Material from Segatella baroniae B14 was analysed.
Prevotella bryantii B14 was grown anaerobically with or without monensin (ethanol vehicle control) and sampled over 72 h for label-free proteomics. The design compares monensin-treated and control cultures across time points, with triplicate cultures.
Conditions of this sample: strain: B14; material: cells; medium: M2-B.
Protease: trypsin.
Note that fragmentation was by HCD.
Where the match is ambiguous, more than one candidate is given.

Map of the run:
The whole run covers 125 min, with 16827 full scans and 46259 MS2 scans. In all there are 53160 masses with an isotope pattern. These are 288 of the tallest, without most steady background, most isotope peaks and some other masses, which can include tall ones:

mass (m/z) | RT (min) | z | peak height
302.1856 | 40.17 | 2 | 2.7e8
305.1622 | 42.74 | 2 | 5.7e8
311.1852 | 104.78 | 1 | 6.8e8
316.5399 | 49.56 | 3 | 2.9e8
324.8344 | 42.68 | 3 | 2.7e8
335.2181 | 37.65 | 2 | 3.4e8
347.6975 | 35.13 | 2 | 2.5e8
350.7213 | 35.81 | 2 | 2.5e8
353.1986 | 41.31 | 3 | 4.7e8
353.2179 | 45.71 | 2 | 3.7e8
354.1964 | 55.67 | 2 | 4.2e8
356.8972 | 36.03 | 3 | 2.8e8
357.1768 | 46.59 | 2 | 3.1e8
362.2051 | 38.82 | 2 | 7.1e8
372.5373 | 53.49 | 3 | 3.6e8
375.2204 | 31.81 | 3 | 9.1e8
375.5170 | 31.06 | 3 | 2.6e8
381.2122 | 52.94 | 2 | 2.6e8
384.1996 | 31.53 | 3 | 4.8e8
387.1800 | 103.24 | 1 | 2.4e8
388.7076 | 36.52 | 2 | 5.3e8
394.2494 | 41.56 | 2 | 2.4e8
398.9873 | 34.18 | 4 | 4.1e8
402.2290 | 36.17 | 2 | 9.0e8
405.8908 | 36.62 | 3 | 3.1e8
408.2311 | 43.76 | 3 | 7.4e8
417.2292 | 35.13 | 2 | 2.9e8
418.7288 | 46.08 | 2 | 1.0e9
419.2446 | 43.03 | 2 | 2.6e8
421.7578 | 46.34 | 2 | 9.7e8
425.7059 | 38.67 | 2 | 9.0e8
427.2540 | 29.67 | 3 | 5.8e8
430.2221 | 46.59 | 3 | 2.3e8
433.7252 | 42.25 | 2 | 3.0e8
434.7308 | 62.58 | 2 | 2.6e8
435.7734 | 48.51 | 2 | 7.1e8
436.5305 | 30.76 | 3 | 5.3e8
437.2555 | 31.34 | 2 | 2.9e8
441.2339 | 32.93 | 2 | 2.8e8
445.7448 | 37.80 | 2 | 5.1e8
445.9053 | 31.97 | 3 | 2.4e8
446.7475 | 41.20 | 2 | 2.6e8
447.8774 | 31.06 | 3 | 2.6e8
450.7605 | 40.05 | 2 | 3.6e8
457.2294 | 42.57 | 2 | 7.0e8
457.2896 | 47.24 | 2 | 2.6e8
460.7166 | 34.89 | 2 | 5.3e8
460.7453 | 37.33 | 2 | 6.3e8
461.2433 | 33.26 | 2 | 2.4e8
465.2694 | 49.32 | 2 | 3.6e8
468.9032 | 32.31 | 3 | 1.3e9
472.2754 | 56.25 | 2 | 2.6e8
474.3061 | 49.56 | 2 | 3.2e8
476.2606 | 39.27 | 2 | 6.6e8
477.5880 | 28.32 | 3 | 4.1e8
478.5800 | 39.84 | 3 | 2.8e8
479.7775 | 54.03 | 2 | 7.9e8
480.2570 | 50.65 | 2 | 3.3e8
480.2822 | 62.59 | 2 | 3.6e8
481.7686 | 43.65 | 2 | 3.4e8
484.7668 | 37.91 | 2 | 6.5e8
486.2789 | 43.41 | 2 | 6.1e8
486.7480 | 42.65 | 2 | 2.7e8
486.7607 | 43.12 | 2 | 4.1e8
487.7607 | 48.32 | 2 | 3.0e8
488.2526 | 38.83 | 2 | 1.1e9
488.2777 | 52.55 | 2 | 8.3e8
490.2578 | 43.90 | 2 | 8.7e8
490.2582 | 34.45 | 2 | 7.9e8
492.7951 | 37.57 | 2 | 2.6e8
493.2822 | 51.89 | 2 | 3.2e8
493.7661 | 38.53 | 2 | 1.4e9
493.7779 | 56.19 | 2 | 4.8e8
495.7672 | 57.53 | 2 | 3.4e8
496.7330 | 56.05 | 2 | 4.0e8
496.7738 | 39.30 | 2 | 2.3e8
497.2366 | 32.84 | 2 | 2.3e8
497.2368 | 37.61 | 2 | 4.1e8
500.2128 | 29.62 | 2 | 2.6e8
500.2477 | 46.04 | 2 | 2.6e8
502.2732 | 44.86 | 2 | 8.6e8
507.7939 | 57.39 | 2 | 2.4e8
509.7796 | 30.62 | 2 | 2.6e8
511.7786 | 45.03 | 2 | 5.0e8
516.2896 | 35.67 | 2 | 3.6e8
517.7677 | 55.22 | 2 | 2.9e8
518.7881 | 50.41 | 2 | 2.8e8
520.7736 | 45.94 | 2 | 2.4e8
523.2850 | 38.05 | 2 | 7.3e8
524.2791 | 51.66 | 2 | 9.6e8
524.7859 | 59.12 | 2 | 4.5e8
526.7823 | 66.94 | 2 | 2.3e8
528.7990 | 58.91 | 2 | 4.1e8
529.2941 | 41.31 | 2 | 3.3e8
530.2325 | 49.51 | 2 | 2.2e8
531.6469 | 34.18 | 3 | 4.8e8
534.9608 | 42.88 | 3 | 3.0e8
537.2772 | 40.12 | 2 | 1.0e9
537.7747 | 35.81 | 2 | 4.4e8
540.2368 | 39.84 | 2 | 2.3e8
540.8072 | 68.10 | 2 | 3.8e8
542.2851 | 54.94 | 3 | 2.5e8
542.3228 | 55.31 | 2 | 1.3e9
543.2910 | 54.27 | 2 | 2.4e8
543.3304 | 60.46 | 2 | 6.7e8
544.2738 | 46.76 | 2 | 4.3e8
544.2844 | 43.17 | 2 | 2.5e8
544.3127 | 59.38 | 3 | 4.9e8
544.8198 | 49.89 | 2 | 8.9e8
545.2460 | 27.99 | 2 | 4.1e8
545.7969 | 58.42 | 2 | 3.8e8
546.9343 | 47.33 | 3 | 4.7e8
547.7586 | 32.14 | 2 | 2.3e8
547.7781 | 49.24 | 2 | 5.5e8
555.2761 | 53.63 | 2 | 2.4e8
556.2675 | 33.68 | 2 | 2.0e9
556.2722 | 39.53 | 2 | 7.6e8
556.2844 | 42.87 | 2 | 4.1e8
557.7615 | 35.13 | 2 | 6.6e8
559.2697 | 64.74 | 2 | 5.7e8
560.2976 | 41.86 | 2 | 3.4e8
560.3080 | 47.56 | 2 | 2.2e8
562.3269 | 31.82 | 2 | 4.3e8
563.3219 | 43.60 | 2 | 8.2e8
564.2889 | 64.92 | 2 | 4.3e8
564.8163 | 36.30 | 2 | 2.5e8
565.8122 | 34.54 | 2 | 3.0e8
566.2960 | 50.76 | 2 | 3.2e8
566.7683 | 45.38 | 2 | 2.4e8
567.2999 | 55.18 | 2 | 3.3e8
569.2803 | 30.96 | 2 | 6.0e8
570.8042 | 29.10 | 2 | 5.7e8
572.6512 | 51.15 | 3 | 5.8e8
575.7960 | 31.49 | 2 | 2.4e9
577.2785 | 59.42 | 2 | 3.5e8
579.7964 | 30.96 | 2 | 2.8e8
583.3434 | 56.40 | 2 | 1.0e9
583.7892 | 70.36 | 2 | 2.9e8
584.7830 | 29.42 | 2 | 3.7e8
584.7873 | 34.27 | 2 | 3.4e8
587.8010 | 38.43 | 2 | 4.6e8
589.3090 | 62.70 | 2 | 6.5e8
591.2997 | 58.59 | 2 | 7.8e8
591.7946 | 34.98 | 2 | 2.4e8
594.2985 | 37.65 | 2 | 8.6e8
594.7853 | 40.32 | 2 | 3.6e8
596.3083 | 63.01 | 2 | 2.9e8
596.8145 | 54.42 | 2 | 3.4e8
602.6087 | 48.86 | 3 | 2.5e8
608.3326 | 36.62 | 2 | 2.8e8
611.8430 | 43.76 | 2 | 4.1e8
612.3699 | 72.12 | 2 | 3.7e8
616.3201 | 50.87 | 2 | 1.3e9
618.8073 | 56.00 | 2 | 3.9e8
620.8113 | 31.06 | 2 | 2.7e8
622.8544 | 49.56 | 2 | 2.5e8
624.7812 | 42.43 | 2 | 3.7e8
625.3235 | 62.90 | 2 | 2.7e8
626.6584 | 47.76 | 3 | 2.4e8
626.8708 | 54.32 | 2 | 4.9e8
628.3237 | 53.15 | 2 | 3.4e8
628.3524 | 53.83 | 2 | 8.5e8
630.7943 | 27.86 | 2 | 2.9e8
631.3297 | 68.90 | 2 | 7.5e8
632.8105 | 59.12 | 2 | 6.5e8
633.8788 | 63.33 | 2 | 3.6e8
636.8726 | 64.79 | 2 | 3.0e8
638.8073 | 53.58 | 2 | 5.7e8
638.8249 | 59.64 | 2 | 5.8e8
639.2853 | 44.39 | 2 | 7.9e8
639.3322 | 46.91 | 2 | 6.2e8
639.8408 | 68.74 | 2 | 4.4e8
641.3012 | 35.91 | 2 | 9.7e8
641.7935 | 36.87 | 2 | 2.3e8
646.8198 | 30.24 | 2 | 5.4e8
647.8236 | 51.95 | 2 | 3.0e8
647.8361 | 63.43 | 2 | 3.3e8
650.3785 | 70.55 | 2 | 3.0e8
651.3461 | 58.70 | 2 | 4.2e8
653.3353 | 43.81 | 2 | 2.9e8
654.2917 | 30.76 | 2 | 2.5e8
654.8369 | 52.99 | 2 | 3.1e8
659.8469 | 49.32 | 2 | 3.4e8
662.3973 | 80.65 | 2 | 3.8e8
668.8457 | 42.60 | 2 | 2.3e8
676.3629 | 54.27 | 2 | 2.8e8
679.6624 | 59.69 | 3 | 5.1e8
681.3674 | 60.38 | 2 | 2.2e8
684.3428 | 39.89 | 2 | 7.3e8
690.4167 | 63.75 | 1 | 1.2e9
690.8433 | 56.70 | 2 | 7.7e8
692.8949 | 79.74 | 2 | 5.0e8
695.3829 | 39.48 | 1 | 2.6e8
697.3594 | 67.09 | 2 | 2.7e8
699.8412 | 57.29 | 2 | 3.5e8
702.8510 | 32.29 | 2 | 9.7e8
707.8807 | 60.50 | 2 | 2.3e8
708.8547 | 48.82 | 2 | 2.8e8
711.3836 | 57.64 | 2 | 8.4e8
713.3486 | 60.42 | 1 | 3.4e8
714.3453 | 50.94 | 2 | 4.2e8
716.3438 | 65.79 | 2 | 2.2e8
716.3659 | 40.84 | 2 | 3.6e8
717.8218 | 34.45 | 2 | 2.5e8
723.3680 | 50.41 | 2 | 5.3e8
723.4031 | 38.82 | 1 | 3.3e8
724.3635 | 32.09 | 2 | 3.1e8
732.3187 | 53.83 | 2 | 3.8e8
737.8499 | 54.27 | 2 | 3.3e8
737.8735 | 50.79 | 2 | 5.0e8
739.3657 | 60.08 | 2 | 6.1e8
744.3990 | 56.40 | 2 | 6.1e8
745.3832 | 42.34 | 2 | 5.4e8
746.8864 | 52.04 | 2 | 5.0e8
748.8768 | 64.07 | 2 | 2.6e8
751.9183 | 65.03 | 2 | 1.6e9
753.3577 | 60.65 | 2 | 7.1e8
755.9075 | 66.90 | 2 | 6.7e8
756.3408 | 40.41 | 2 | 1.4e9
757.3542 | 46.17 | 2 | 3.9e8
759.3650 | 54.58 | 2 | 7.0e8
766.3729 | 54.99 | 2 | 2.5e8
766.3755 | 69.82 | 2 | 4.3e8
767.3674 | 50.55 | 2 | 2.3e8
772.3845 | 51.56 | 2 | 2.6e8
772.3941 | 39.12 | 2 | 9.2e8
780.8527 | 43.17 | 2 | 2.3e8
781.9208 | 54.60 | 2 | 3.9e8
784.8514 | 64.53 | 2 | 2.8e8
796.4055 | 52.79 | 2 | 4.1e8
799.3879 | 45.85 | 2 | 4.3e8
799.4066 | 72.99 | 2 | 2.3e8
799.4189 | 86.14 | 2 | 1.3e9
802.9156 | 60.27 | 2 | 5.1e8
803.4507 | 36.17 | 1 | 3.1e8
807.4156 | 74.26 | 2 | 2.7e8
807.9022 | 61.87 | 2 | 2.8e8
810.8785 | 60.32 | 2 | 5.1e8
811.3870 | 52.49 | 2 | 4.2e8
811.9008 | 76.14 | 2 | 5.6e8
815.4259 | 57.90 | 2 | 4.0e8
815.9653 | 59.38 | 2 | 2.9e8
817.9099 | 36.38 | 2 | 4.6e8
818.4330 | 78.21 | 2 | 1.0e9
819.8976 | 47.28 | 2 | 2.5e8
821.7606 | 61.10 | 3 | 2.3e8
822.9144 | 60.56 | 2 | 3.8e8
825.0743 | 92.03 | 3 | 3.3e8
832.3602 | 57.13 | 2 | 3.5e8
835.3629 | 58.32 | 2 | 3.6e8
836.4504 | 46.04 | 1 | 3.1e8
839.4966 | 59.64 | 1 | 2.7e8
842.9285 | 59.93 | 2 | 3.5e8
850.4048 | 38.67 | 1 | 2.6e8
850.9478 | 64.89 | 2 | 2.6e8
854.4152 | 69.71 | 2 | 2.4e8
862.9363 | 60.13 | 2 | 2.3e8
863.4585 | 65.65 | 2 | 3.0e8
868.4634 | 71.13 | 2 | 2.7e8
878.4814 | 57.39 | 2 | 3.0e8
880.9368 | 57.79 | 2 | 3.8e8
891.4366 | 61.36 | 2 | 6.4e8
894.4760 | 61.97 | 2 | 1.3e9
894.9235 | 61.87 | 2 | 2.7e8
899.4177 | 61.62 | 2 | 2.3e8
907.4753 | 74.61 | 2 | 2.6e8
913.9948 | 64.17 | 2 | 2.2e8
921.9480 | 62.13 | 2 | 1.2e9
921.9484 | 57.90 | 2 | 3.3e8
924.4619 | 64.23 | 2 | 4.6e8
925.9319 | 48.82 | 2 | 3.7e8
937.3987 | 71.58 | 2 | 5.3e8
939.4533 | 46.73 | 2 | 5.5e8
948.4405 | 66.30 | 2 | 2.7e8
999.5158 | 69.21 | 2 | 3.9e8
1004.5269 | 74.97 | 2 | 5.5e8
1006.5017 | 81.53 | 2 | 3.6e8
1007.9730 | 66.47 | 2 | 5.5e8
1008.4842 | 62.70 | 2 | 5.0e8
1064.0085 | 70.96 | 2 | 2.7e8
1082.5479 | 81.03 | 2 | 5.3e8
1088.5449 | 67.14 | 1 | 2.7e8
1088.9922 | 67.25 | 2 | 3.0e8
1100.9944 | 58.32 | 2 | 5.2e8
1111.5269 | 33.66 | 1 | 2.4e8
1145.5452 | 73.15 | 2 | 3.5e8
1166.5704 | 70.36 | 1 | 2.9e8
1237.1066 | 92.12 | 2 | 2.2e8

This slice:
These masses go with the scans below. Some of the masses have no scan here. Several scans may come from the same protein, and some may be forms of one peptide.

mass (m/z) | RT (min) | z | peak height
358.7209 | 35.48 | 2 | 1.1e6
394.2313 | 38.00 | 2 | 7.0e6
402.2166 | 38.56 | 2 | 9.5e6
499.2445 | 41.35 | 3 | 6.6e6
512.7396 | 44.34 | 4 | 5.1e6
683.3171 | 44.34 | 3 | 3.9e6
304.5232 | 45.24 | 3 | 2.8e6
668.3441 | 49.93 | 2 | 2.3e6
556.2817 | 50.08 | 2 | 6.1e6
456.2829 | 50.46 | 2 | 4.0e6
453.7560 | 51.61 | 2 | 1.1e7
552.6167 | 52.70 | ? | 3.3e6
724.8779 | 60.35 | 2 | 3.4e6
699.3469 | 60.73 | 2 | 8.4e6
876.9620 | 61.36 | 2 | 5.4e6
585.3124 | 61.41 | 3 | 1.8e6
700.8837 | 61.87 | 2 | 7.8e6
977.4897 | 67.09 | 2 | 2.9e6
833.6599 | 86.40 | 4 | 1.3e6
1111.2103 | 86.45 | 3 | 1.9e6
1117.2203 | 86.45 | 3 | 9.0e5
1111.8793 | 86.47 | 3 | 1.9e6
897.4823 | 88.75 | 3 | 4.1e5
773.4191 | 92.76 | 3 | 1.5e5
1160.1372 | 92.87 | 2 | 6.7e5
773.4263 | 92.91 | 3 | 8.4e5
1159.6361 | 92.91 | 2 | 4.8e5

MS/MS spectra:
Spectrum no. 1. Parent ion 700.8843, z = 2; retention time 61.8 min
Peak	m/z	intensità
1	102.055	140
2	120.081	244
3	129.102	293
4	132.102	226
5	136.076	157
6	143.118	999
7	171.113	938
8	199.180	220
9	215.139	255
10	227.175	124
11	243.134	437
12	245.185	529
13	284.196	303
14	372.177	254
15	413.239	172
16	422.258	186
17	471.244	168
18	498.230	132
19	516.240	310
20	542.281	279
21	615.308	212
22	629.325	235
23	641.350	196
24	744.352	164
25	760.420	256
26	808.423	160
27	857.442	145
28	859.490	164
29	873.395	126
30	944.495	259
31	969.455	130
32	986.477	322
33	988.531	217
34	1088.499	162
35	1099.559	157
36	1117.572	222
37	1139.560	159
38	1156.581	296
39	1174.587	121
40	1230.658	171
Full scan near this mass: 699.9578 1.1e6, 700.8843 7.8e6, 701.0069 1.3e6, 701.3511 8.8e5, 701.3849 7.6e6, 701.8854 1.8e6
Likeliest peptide: AVLEEVKGNSELL
How sure: 0.99
Next best: nothing close
Marked peaks: [(102.06, "imm(E)"), (132.10, "y1"), (143.12, "a2"), (171.11, "b2"), (215.14, "int(LE-CO)"), (227.18, "y2-H2O"), (243.13, "int(LE)"), (245.19, "y2"), (284.20, "b3"), (372.18, "int(LEE)"), (413.24, "b4"), (471.24, "int(VLEE)"), (542.28, "b5"), (641.35, "b6"), (760.42, "y7"), (859.49, "y8"), (988.53, "y9"), (1099.56, "y10-H2O"), (1117.57, "y10"), (1139.56, "b11-NH3"), (1156.58, "b11"), (1230.66, "y11")]

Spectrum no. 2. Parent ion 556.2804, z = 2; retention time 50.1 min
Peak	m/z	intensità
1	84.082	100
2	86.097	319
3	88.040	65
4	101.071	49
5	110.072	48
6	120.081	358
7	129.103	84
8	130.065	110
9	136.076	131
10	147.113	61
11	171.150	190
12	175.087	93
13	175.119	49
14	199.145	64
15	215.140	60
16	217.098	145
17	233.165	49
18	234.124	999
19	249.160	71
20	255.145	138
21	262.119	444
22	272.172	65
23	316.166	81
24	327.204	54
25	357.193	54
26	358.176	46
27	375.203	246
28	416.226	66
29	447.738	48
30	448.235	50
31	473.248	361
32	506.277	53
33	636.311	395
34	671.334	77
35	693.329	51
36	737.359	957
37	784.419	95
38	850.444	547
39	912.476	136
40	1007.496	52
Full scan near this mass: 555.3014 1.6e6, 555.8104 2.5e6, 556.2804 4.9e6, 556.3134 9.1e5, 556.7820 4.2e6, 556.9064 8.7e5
Likeliest peptide: NFITYGGSPR
How sure: 0.99
Next best: nothing close
Marked peaks: [(86.10, "imm(L/I)"), (120.08, "imm(F)"), (136.08, "imm(Y)"), (175.12, "y1"), (215.14, "int(IT)"), (234.12, "a2"), (255.15, "y2-NH3"), (262.12, "b2"), (272.17, "y2"), (357.19, "b3-H2O"), (358.18, "b3-NH3"), (375.20, "b3"), (416.23, "y4"), (473.25, "y5"), (636.31, "y6"), (737.36, "y7"), (850.44, "y8")]

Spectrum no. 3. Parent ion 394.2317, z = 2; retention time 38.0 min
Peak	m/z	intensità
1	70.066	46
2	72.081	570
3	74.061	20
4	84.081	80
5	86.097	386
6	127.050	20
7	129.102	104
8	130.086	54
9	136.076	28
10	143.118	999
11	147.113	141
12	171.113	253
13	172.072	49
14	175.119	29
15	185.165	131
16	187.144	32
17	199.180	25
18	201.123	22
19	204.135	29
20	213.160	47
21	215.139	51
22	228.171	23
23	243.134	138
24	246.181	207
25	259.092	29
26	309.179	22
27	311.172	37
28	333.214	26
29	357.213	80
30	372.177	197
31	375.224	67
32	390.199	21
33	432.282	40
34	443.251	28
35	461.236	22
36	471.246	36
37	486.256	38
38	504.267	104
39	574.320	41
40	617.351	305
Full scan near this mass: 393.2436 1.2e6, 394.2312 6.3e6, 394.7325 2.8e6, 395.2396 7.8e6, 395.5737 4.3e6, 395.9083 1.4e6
Against scan 1, this peptide measures about 613.31 Da lighter. The peaks in common include that scan's b2. Moved by the same mass: that scan's y7 to 147.11 (y1 here), y8 to 246.18 (y2 here), y9 to 375.22 (y3 here), y10 to 504.27 (y4 here), y11 to 617.35 (y5 here).
Likeliest peptide: AVLEEVK
How sure: 0.99
Next best: nothing close
Marked peaks: [(72.08, "imm(V)"), (84.08, "imm(K-NH3)"), (86.10, "imm(L/I)"), (129.10, "y1-H2O"), (130.09, "y1-NH3"), (143.12, "a2"), (147.11, "y1"), (171.11, "b2"), (185.17, "int(VL-CO)"), (213.16, "int(VL)"), (215.14, "int(LE-CO)"), (228.17, "y2-H2O"), (243.13, "int(LE)"), (246.18, "y2"), (259.09, "int(EE)"), (309.18, "y5^2"), (357.21, "y3-H2O"), (372.18, "int(LEE)"), (375.22, "y3"), (471.25, "int(VLEE)"), (486.26, "y4-H2O"), (504.27, "y4"), (617.35, "y5")]

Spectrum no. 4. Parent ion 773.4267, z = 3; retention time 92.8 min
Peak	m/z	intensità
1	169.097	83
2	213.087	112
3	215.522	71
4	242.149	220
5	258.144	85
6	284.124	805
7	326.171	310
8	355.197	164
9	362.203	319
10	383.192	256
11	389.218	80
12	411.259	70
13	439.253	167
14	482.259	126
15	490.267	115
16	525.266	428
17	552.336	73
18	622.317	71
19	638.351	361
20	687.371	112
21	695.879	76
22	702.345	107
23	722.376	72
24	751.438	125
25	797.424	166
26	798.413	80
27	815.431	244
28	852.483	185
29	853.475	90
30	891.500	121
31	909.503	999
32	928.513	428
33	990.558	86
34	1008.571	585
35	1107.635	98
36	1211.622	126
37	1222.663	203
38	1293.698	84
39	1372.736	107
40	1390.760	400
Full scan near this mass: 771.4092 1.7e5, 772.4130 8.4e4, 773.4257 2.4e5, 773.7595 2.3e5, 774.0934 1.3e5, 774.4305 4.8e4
Likeliest peptide: IQFTPDLLPADVVGTLIYSQK
How sure: 0.99
Next best: nothing close
Marked peaks: [(169.10, "int(PA)"), (213.09, "int(PD)"), (242.15, "b2"), (258.14, "y2-NH3"), (284.12, "int(PAD)"), (326.17, "int(PDL)"), (362.20, "y3"), (383.19, "int(PADV)"), (389.22, "b3"), (439.25, "int(PDLL)"), (482.26, "int(PADVV)"), (490.27, "b4"), (525.27, "y4"), (638.35, "y5"), (687.37, "y13-NH3^2"), (695.88, "y13^2"), (702.35, "b6"), (751.44, "y6"), (797.42, "b7-H2O"), (798.41, "b7-NH3"), (815.43, "b7"), (852.48, "y7"), (891.50, "y8-H2O"), (909.50, "y8"), (928.51, "b8"), (990.56, "y9-H2O"), (1008.57, "y9"), (1107.64, "y10"), (1211.62, "b11"), (1222.66, "y11"), (1293.70, "y12"), (1372.74, "y13-H2O"), (1390.76, "y13")]

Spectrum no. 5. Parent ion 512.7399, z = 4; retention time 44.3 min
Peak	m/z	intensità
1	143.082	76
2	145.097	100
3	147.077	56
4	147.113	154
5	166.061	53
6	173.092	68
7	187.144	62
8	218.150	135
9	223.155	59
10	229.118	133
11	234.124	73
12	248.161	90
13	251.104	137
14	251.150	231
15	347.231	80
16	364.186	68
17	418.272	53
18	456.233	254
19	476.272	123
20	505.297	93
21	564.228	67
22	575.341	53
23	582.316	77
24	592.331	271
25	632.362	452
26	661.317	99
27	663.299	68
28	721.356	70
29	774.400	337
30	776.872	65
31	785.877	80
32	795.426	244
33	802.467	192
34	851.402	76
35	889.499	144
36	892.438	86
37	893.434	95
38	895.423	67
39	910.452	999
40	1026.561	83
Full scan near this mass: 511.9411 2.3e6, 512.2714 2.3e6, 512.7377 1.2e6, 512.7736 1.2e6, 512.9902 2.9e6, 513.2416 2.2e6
Likeliest peptide: ATSSMEYDHHSPLSSSIAK
How sure: 0.99
Next best: nothing close
Marked peaks: [(145.10, "a2"), (147.11, "y1"), (173.09, "b2"), (218.15, "y2"), (418.27, "y4"), (505.30, "y5"), (582.32, "y11^2"), (592.33, "y6"), (721.36, "y13^2"), (776.87, "y14-H2O^2"), (785.88, "y14^2"), (802.47, "y8"), (851.40, "y15^2"), (889.50, "y9"), (1026.56, "y10")]
Likely also present: INYGVEVTK, charge 2, m/z 511.78; its peaks: y2 248.16, y3 347.23, y4 476.27, y5 575.34, y6 632.36, y7 795.43

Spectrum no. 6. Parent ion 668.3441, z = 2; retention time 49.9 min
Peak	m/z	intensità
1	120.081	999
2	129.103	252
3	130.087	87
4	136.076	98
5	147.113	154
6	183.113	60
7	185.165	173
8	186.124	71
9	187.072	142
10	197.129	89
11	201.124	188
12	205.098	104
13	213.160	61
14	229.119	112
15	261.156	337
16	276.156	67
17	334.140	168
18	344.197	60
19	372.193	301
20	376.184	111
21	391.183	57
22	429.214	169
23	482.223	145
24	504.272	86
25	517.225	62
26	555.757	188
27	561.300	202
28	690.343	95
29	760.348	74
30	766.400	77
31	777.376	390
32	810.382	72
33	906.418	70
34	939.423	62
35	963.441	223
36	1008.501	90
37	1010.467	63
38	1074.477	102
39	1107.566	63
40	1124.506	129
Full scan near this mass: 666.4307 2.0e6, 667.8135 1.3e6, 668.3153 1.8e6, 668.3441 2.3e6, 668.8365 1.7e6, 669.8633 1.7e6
Likeliest peptide: EVVNQVYLDEK
How sure: 0.99
Next best: nothing close
Marked peaks: [(129.10, "y1-H2O"), (130.09, "y1-NH3"), (136.08, "imm(Y)"), (147.11, "y1"), (201.12, "a2"), (229.12, "b2"), (276.16, "y2"), (391.18, "y3"), (504.27, "y4"), (766.40, "y6"), (1008.50, "y8"), (1107.57, "y9")]

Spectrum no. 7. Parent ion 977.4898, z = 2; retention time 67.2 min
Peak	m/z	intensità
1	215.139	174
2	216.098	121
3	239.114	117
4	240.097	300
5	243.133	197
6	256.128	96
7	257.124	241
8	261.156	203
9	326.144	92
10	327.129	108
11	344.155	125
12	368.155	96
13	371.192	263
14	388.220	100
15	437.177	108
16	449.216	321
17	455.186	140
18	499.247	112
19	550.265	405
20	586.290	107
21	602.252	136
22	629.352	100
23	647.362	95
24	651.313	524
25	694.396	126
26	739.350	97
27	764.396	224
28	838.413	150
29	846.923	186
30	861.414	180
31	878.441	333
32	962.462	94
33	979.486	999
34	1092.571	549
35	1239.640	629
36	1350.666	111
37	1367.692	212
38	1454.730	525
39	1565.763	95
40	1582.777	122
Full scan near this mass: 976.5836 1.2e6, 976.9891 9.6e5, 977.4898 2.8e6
Likeliest peptide: IEQQSQFITNLTTGMNK picked at isotope +1
How sure: 0.99
Next best: nothing close
Marked peaks: [(215.14, "a2"), (216.10, "int(QS)"), (243.13, "b2"), (257.12, "int(QQ)"), (261.16, "y2"), (326.14, "int(QQS-H2O)"), (344.16, "int(QQS)"), (371.19, "b3"), (449.22, "y4"), (499.25, "b4"), (550.27, "y5"), (651.31, "y6"), (764.40, "y7"), (846.92, "y15-H2O^2"), (861.41, "b7"), (878.44, "y8"), (962.46, "y9-NH3"), (979.49, "y9"), (1092.57, "y10"), (1239.64, "y11"), (1350.67, "y12-NH3"), (1367.69, "y12"), (1454.73, "y13"), (1565.76, "y14-NH3"), (1582.78, "y14")]

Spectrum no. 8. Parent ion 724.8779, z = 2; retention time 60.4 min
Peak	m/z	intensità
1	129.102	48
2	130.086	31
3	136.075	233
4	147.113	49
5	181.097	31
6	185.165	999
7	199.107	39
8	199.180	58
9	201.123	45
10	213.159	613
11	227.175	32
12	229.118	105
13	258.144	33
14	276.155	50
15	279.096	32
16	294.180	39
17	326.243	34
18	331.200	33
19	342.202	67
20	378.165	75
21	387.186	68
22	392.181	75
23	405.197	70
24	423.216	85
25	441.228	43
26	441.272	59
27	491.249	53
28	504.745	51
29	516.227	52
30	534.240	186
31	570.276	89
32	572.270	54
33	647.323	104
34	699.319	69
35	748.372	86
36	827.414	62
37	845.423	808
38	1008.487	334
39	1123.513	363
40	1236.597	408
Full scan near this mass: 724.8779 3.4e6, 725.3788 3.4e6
Likeliest peptide: VIIDYPTIEEEK
How sure: 0.99
Next best: nothing close
Marked peaks: [(129.10, "y1-H2O"), (130.09, "y1-NH3"), (136.08, "imm(Y)"), (147.11, "y1"), (181.10, "int(PT-H2O)"), (185.17, "a2"), (199.11, "int(PT)"), (199.18, "int(II-CO)"), (201.12, "int(ID-CO)"), (213.16, "b2"), (227.18, "int(II)"), (229.12, "int(ID)"), (258.14, "y2-H2O"), (276.16, "y2"), (279.10, "int(DY)"), (326.24, "b3"), (342.20, "int(IID)"), (387.19, "y3-H2O"), (392.18, "int(IDY)"), (405.20, "y3"), (423.22, "y7^2"), (441.27, "b4"), (504.75, "y8^2"), (516.23, "y4-H2O"), (534.24, "y4"), (570.28, "int(PTIEE)"), (647.32, "y5"), (699.32, "int(PTIEEE)"), (748.37, "y6"), (827.41, "y7-H2O"), (845.42, "y7"), (1008.49, "y8"), (1123.51, "y9"), (1236.60, "y10")]

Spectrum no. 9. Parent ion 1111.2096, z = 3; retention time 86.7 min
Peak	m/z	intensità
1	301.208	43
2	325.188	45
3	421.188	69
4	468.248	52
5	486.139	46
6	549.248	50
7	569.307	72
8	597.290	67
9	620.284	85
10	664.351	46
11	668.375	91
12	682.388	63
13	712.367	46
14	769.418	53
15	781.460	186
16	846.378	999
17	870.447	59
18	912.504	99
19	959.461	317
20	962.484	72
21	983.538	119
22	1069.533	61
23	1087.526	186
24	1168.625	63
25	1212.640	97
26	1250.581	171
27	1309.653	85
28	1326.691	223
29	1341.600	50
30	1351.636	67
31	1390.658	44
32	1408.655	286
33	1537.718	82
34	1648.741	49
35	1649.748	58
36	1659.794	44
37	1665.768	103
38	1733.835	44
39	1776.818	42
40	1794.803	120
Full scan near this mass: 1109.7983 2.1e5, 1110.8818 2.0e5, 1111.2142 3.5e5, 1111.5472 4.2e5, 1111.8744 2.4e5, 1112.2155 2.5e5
Likeliest peptide: LPNPFLVMATQNPIEQEGTYQLPEAQMDR picked at isotope +1
How sure: 0.99
Next best: nothing close
Marked peaks: [(325.19, "b3"), (421.19, "y3"), (468.25, "int(PIEQ)"), (549.25, "y4"), (569.31, "b5"), (597.29, "int(PIEQE)"), (620.28, "y5"), (668.38, "int(PNPFLV)"), (682.39, "b6"), (781.46, "b7"), (846.38, "y7"), (912.50, "b8"), (959.46, "y8"), (983.54, "b9"), (1087.53, "y9"), (1212.64, "b11"), (1250.58, "y10"), (1309.65, "b12-NH3"), (1326.69, "b12"), (1351.64, "y11"), (1390.66, "y12-H2O"), (1408.66, "y12"), (1537.72, "y13"), (1648.74, "y14-NH3"), (1649.75, "y14-NH3 M+1"), (1665.77, "y14"), (1776.82, "y15-H2O"), (1794.80, "y15")]

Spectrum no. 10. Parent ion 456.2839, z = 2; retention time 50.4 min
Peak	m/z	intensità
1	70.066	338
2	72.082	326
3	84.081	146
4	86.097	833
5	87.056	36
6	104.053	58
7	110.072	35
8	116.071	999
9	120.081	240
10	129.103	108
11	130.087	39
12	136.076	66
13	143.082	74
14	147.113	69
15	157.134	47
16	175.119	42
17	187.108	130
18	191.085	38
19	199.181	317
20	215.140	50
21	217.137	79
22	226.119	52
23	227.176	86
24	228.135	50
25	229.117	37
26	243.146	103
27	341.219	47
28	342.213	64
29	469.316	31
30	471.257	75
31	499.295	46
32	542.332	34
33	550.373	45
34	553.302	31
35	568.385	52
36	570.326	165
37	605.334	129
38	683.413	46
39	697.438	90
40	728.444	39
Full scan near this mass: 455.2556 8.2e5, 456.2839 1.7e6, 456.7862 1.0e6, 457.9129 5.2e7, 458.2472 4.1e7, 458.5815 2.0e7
Likeliest peptide: IINKVEVP
How sure: 0.90
Next best: nothing close
Marked peaks: [(70.07, "imm(P)"), (72.08, "imm(V)"), (84.08, "imm(K-NH3)"), (86.10, "imm(L/I)"), (87.06, "imm(N)"), (116.07, "y1"), (199.18, "a2"), (215.14, "y2"), (227.18, "b2"), (228.14, "int(IN)"), (229.12, "int(VE)"), (243.15, "int(NK)"), (341.22, "b3"), (342.21, "int(NKV)"), (469.32, "b4"), (471.26, "int(NKVE)"), (550.37, "b5-H2O"), (568.39, "b5")]

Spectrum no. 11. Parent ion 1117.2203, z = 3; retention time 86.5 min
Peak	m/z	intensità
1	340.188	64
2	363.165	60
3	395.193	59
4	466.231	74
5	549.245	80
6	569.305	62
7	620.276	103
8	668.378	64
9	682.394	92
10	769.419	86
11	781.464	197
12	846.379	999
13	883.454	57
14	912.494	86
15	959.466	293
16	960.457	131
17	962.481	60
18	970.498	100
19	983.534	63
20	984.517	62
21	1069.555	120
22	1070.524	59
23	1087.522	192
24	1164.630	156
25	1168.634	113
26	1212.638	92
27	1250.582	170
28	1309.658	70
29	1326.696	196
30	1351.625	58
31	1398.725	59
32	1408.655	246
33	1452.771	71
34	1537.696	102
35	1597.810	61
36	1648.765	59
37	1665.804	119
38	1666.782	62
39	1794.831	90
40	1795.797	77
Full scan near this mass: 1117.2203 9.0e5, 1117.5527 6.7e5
Likeliest peptide: LPNPFLVMATQNP[+15.9949]IEQEGTYQLPEAQMDR picked at isotope +3
How sure: 0.90
Next best: nothing close
Marked peaks: [(340.19, "int(LPE)"), (549.25, "y4"), (569.31, "b5"), (620.28, "y5"), (668.38, "int(PNPFLV)"), (682.39, "b6"), (781.46, "b7"), (846.38, "y7"), (912.49, "b8"), (959.47, "y8"), (983.53, "b9"), (1087.52, "y9"), (1212.64, "b11"), (1250.58, "y10"), (1309.66, "b12-NH3"), (1326.70, "b12"), (1351.63, "y11"), (1408.66, "y12"), (1537.70, "y13"), (1794.83, "y15")]

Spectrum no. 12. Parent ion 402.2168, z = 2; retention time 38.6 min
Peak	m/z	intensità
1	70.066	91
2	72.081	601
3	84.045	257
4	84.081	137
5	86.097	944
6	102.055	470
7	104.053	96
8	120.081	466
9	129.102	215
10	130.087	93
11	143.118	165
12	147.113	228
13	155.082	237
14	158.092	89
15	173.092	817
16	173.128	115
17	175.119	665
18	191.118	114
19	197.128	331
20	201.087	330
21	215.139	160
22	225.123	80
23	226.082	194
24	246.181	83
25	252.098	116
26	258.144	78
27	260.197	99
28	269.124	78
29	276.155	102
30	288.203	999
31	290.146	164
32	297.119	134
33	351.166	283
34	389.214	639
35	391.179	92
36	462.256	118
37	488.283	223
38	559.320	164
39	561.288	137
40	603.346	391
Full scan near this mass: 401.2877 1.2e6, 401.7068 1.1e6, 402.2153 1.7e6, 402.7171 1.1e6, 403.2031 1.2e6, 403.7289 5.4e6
Likeliest peptide: AESIDIR
How sure: 0.80
Next best: something unlisted - 0.20
Marked peaks: [(84.05, "imm(E-H2O)"), (86.10, "imm(L/I)"), (102.06, "imm(E)"), (158.09, "y1-NH3"), (173.09, "a2"), (175.12, "y1"), (201.09, "b2"), (288.20, "y2"), (603.35, "y5")]

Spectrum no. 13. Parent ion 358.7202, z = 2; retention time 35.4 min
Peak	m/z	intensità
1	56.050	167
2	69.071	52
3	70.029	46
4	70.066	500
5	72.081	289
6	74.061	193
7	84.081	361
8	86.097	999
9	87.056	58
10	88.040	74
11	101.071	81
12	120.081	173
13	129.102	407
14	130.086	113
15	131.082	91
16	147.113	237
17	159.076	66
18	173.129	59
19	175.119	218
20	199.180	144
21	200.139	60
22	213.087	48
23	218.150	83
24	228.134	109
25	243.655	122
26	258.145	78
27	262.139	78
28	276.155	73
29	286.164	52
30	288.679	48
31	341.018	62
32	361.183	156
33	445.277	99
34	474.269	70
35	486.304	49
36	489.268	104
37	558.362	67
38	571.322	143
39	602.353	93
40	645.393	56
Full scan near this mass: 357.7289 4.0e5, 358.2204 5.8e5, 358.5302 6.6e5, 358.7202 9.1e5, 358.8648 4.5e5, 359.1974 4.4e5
Likeliest peptide: ASINLAK
How sure: 0.90
Next best: nothing close
Marked peaks: [(84.08, "imm(K-NH3)"), (86.10, "imm(L/I)"), (87.06, "imm(N)"), (129.10, "y1-H2O"), (130.09, "y1-NH3"), (131.08, "a2"), (147.11, "y1"), (159.08, "b2"), (200.14, "y2-H2O"), (218.15, "y2"), (445.28, "y4"), (558.36, "y5"), (645.39, "y6")]

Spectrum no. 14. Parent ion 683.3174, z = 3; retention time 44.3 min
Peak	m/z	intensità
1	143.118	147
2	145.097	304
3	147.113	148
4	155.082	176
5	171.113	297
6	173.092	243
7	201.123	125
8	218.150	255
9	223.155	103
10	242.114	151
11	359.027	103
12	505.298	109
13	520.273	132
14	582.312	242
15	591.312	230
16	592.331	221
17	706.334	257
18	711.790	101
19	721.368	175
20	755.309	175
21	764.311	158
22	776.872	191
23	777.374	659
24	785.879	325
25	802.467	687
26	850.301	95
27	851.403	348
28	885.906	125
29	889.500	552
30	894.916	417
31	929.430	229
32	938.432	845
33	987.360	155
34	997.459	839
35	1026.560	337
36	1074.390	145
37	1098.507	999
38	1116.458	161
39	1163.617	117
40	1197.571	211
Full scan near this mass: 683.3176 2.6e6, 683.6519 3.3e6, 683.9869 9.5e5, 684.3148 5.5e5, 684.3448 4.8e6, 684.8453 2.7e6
Same neutral mass as scan 5, at another charge and at about the same time. Shared peaks include that scan's y5, y6, y8, y9, y10, y11^2, y14^2 and y15^2.
Likeliest peptide: ATSSMEYDHHSPLSSSIAK
How sure: 0.99
Next best: nothing close
Marked peaks: [(145.10, "a2"), (147.11, "y1"), (155.08, "b2-H2O"), (173.09, "b2"), (201.12, "y2-NH3"), (218.15, "y2"), (242.11, "b3-H2O"), (505.30, "y5"), (582.31, "y11^2"), (592.33, "y6"), (776.87, "y14-H2O^2"), (785.88, "y14^2"), (802.47, "y8"), (851.40, "y15^2"), (885.91, "y16-H2O^2"), (889.50, "y9"), (894.92, "y16^2"), (929.43, "y17-H2O^2"), (938.43, "y17^2"), (1026.56, "y10"), (1163.62, "y11")]

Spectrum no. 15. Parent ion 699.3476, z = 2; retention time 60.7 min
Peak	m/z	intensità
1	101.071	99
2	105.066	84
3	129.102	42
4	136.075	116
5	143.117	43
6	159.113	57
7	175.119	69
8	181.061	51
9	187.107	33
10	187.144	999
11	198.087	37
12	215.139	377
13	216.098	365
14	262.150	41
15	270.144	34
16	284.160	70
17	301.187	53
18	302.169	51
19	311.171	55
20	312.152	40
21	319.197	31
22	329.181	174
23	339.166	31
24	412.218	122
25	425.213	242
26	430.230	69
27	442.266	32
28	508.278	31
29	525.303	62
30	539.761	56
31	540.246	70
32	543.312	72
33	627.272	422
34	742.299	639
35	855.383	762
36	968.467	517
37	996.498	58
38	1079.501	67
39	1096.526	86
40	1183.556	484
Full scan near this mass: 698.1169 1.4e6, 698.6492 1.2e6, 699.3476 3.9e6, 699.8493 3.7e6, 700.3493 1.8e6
Likeliest peptide: TLSQLIDSDYSR
How sure: 0.99
Next best: nothing close
Marked peaks: [(101.07, "imm(Q)"), (136.08, "imm(Y)"), (175.12, "y1"), (187.14, "a2"), (198.09, "int(SQ-H2O)"), (215.14, "b2"), (216.10, "int(SQ)"), (262.15, "y2"), (284.16, "b3-H2O"), (302.17, "b3"), (311.17, "int(LSQ-H2O)"), (329.18, "int(LSQ)"), (412.22, "b4-H2O"), (425.21, "y3"), (430.23, "b4"), (442.27, "int(LSQL)"), (525.30, "b5-H2O"), (539.76, "y9-H2O^2"), (540.25, "y4"), (543.31, "b5"), (627.27, "y5"), (742.30, "y6"), (855.38, "y7"), (968.47, "y8"), (1079.50, "y9-NH3"), (1096.53, "y9"), (1183.56, "y10")]

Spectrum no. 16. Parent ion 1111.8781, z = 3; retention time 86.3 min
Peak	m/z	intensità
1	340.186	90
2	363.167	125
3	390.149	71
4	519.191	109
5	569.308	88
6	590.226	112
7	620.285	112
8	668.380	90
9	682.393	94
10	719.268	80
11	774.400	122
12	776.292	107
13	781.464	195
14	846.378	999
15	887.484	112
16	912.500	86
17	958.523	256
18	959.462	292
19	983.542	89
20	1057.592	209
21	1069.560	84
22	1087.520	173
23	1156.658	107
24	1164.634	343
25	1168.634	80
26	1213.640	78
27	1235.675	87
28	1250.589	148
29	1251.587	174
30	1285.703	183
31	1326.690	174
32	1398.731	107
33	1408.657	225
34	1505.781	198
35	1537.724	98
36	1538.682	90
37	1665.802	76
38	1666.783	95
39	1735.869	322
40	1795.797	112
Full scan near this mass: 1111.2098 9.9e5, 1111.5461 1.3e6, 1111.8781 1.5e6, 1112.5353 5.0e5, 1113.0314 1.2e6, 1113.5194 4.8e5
Likeliest peptide: LPNPFLVMATQNPIEQEGTYQLPEAQMDR picked at isotope +3
How sure: 0.85
Next best: something unlisted - 0.15
Marked peaks: [(340.19, "int(PIE)"), (569.31, "b5"), (620.29, "y5"), (668.38, "int(PNPFLV)"), (682.39, "b6"), (781.46, "b7"), (846.38, "y7"), (912.50, "b8"), (959.46, "y8"), (983.54, "b9"), (1087.52, "y9"), (1250.59, "y10"), (1251.59, "y10 M+1"), (1326.69, "b12"), (1408.66, "y12")]

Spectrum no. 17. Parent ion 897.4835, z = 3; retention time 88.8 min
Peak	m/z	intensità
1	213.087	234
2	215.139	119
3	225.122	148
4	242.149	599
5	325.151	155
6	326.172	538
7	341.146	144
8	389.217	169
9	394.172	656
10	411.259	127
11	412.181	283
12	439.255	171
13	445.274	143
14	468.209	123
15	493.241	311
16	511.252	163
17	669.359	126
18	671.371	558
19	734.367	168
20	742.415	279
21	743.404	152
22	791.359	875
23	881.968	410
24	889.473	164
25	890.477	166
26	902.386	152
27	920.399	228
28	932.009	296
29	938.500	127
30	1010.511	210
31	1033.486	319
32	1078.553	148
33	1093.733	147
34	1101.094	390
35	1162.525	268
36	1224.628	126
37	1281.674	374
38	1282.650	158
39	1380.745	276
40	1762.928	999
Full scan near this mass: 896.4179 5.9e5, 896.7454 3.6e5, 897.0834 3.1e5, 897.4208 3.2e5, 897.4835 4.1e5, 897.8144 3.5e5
Against scan 4, the neutral mass is about 372.17 Da heavier. Recurring here: that scan's b2 and b3. Moved by the same mass: that scan's y3 to 734.37 (y6 here), y5 to 1010.51 (y8 here), y7 to 1224.63 (y10 here), y8 to 1281.67 (y11 here), y9 to 1380.75 (y12 here).
Likeliest peptide: IQFTPDLLPADVVGTLIYSQKDEK
How sure: 0.90
Next best: nothing close
Marked peaks: [(225.12, "b2-NH3"), (242.15, "b2"), (326.17, "int(PDL)"), (389.22, "b3"), (439.26, "int(PDLL)"), (734.37, "y6"), (881.97, "y16^2"), (938.50, "y17^2"), (1010.51, "y8"), (1101.09, "y20^2"), (1224.63, "y10"), (1281.67, "y11"), (1380.75, "y12"), (1762.93, "y16")]

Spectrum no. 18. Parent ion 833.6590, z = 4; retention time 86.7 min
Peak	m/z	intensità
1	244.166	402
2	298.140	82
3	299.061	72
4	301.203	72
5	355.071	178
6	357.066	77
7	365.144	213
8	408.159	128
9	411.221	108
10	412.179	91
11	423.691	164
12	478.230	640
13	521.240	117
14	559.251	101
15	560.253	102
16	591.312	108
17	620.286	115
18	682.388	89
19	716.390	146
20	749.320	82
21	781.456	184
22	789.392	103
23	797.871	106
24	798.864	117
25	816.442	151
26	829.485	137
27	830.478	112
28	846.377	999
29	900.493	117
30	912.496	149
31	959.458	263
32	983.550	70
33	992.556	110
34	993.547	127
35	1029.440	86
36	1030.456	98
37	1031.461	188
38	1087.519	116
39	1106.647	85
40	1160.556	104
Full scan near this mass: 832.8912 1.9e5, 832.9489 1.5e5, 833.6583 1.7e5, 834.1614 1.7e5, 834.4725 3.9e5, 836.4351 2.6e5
Likeliest peptide: LPNPFLVMATQNPIEQEGTYQLPEAQMDR picked at isotope +1
How sure: 0.85
Next best: something unlisted - 0.15
Marked peaks: [(298.14, "int(PEA)"), (411.22, "int(LPEA)"), (423.69, "y7^2"), (620.29, "y5"), (682.39, "b6"), (749.32, "y6"), (781.46, "b7"), (846.38, "y7"), (912.50, "b8"), (959.46, "y8"), (983.55, "b9"), (1087.52, "y9")]

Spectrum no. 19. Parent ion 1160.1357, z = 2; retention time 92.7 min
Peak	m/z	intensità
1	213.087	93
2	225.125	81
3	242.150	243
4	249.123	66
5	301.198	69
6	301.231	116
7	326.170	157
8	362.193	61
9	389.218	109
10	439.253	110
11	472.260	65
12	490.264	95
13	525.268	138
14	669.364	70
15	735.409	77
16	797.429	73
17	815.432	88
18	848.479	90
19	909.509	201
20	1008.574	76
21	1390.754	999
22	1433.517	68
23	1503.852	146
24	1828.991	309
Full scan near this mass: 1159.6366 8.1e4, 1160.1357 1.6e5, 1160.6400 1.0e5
Likeliest peptide: IQFTPDLLPADVVGTLIYSQK picked at isotope +1
How sure: 0.90
Next best: nothing close
Marked peaks: [(213.09, "int(PD)"), (225.13, "b2-NH3"), (242.15, "b2"), (249.12, "int(FT)"), (326.17, "int(PDL)"), (389.22, "b3"), (439.25, "int(PDLL)"), (472.26, "b4-H2O"), (490.26, "b4"), (525.27, "y4"), (797.43, "b7-H2O"), (815.43, "b7"), (909.51, "y8"), (1008.57, "y9"), (1390.75, "y13"), (1503.85, "y14"), (1828.99, "y17")]

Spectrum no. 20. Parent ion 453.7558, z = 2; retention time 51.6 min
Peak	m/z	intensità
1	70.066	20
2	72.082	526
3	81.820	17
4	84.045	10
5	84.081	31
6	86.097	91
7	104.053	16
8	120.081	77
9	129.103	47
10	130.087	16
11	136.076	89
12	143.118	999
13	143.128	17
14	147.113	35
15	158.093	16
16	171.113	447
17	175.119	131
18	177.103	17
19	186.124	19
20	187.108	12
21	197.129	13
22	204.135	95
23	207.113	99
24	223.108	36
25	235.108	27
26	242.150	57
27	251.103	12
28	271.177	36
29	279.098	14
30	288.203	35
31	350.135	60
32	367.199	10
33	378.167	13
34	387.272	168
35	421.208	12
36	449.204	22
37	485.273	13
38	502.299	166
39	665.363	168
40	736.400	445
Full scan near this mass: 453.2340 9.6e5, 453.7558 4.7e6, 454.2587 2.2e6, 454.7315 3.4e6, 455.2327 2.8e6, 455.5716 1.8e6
Likeliest peptide: AVAYDVLR
How sure: 0.99
Next best: nothing close
Marked peaks: [(72.08, "imm(V)"), (86.10, "imm(L/I)"), (136.08, "imm(Y)"), (143.12, "a2"), (158.09, "y1-NH3"), (171.11, "b2"), (175.12, "y1"), (207.11, "int(AY-CO)"), (235.11, "int(AY)"), (242.15, "b3"), (251.10, "int(YD-CO)"), (271.18, "y2-NH3"), (279.10, "int(YD)"), (288.20, "y2"), (350.14, "int(AYD)"), (378.17, "int(YDV)"), (387.27, "y3"), (449.20, "int(VAYD)"), (485.27, "y4-NH3"), (502.30, "y4"), (665.36, "y5"), (736.40, "y6")]

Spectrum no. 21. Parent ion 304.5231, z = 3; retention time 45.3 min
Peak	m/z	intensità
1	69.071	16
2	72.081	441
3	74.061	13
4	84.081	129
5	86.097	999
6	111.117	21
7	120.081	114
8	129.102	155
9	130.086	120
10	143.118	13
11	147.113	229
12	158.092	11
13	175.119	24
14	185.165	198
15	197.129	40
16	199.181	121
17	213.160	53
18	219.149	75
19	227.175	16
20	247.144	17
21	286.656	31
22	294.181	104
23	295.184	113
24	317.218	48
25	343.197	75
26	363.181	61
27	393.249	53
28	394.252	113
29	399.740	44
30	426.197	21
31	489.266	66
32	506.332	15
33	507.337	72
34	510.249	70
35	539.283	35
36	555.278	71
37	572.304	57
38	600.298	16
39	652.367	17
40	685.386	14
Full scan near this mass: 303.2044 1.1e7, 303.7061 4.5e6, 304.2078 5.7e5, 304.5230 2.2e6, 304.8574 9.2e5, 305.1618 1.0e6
Likeliest peptide: IINKVEVP
How sure: 0.70
Next best: something unlisted - 0.30
Marked peaks: [(72.08, "imm(V)"), (84.08, "imm(K-NH3)"), (86.10, "imm(L/I)"), (197.13, "y2-H2O"), (199.18, "a2"), (227.18, "b2"), (343.20, "y6^2"), (399.74, "y7^2"), (685.39, "y6")]

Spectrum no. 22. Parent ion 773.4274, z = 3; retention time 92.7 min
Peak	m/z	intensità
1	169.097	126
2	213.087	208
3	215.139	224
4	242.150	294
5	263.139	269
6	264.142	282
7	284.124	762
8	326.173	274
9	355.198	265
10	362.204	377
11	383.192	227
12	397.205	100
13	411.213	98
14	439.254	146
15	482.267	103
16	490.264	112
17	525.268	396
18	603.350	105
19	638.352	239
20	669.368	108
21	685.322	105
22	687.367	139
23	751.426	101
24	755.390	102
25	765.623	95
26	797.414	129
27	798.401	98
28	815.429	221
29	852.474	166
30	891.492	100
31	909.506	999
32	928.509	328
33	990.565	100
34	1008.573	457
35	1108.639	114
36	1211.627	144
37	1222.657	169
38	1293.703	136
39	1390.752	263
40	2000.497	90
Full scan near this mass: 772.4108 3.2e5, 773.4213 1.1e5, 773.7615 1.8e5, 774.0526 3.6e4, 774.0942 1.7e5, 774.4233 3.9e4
Same precursor as scan 4 and at about the same time. Shared peaks include that scan's y5, y6, y7, y8, y9, y11, y12 and y13.
Likeliest peptide: IQFTPDLLPADVVGTLIYSQK
How sure: 0.99
Next best: nothing close
Marked peaks: [(169.10, "int(PA)"), (213.09, "int(PD)"), (215.14, "int(TL)"), (242.15, "b2"), (263.14, "y4^2"), (284.12, "int(PAD)"), (326.17, "int(PDL)"), (362.20, "y3"), (383.19, "int(PADV)"), (397.21, "int(LPAD)"), (439.25, "int(PDLL)"), (490.26, "b4"), (525.27, "y4"), (638.35, "y5"), (685.32, "b6-NH3"), (687.37, "y13-NH3^2"), (751.43, "y6"), (797.41, "b7-H2O"), (798.40, "b7-NH3"), (815.43, "b7"), (852.47, "y7"), (891.49, "y8-H2O"), (909.51, "y8"), (928.51, "b8"), (990.57, "y9-H2O"), (1008.57, "y9"), (1211.63, "b11"), (1222.66, "y11"), (1293.70, "y12"), (1390.75, "y13")]

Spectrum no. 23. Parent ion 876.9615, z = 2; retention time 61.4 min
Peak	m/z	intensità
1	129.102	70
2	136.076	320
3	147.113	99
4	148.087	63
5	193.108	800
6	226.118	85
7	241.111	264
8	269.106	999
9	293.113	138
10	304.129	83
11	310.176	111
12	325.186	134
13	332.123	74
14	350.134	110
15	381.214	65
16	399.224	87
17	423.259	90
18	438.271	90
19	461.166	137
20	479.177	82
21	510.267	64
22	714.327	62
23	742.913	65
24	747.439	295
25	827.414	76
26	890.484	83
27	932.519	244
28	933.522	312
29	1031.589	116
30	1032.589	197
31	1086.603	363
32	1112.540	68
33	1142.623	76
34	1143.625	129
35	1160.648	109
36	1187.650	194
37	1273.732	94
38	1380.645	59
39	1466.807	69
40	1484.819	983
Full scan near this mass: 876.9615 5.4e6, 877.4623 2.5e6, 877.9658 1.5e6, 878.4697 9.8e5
Likeliest peptide: HMPTVTPVTTADEIIK
How sure: 0.90
Next best: nothing close
Marked peaks: [(129.10, "y1-H2O"), (147.11, "y1"), (241.11, "a2"), (269.11, "b2"), (399.22, "int(PTVT)"), (742.91, "y14^2"), (890.48, "y8"), (1086.60, "y10"), (1187.65, "y11"), (1380.65, "b13"), (1466.81, "y14-H2O"), (1484.82, "y14")]

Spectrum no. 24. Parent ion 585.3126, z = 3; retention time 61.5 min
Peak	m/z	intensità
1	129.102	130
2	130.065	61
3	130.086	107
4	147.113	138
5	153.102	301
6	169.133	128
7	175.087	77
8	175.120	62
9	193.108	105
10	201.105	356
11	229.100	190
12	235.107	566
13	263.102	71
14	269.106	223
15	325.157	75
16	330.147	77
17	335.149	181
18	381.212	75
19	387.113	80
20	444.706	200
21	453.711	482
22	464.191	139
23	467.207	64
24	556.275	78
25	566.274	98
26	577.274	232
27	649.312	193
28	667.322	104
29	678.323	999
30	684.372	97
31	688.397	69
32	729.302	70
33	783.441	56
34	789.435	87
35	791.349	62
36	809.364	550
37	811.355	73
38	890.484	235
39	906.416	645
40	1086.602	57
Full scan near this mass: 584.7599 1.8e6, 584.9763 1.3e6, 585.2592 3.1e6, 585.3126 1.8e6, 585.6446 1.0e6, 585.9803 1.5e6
Likeliest peptide: HMPTVTPVTTADEIIK picked at isotope +1
How sure: 0.99
Next best: nothing close
Marked peaks: [(129.10, "y1-H2O"), (130.09, "y1-NH3"), (147.11, "y1"), (269.11, "b2"), (325.16, "b6-H2O^2"), (467.21, "b4"), (566.27, "b5"), (649.31, "b6-H2O"), (667.32, "b6"), (789.44, "y7"), (890.48, "y8"), (1086.60, "y10")]

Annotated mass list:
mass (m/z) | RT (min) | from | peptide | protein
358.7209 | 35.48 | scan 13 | ASINLAK | moxR
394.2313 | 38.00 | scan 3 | AVLEEVK | fusA
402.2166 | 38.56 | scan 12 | AESIDIR (uncertain) | moxR, if the peptide is right
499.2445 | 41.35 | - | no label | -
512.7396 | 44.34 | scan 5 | ATSSMEYDHHSPLSSSIAK | fusA
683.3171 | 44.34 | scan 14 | ATSSMEYDHHSPLSSSIAK | fusA
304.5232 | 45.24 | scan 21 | IINKVEVP (uncertain) | moxR, if the peptide is right
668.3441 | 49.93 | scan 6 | EVVNQVYLDEK | moxR
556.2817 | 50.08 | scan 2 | NFITYGGSPR | moxR
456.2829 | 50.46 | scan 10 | IINKVEVP | moxR
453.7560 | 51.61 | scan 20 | AVAYDVLR | moxR
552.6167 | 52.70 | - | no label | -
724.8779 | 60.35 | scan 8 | VIIDYPTIEEEK | moxR
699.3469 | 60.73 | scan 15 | TLSQLIDSDYSR | moxR
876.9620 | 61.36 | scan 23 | HMPTVTPVTTADEIIK | moxR
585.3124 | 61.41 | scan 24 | HMPTVTPVTTADEIIK picked at isotope +1 | moxR
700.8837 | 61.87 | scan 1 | AVLEEVKGNSELL | fusA
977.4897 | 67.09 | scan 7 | IEQQSQFITNLTTGMNK picked at isotope +1 | moxR
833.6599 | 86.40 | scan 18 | LPNPFLVMATQNPIEQEGTYQLPEAQMDR picked at isotope +1 | moxR
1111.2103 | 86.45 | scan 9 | LPNPFLVMATQNPIEQEGTYQLPEAQMDR picked at isotope +1 | moxR
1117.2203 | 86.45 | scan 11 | LPNPFLVMATQNP[+15.9949]IEQEGTYQLPEAQMDR picked at isotope +3 | moxR
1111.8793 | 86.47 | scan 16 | LPNPFLVMATQNPIEQEGTYQLPEAQMDR picked at isotope +3 | moxR
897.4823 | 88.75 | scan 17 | IQFTPDLLPADVVGTLIYSQKDEK | moxR
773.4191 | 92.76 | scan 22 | IQFTPDLLPADVVGTLIYSQK | moxR
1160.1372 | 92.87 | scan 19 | IQFTPDLLPADVVGTLIYSQK picked at isotope +1 | moxR
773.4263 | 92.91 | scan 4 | IQFTPDLLPADVVGTLIYSQK | moxR
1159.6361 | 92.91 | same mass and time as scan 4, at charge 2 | IQFTPDLLPADVVGTLIYSQK | moxR

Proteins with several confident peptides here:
- Scans 1, 3, 5 and 14: 3 peptides of Elongation factor G (fusA, D8E063, Segatella baroniae). These scans cover residues 673-704 of its 704 residues.
- Scans 2, 4, 6, 7, 8, 9, 10, 11, 13, 15, 16, 17, 18, 19, 20, 22, 23 and 24: 12 peptides of ATPase, MoxR family (moxR, D8DWM3, Segatella baroniae). These scans cover residues 14-30, 68-103, 150-178, 183-194, 204-219, 222-232, 257-273, 294-301 and 324-331 of its 331 residues. Scans 12 and 21 may belong here too.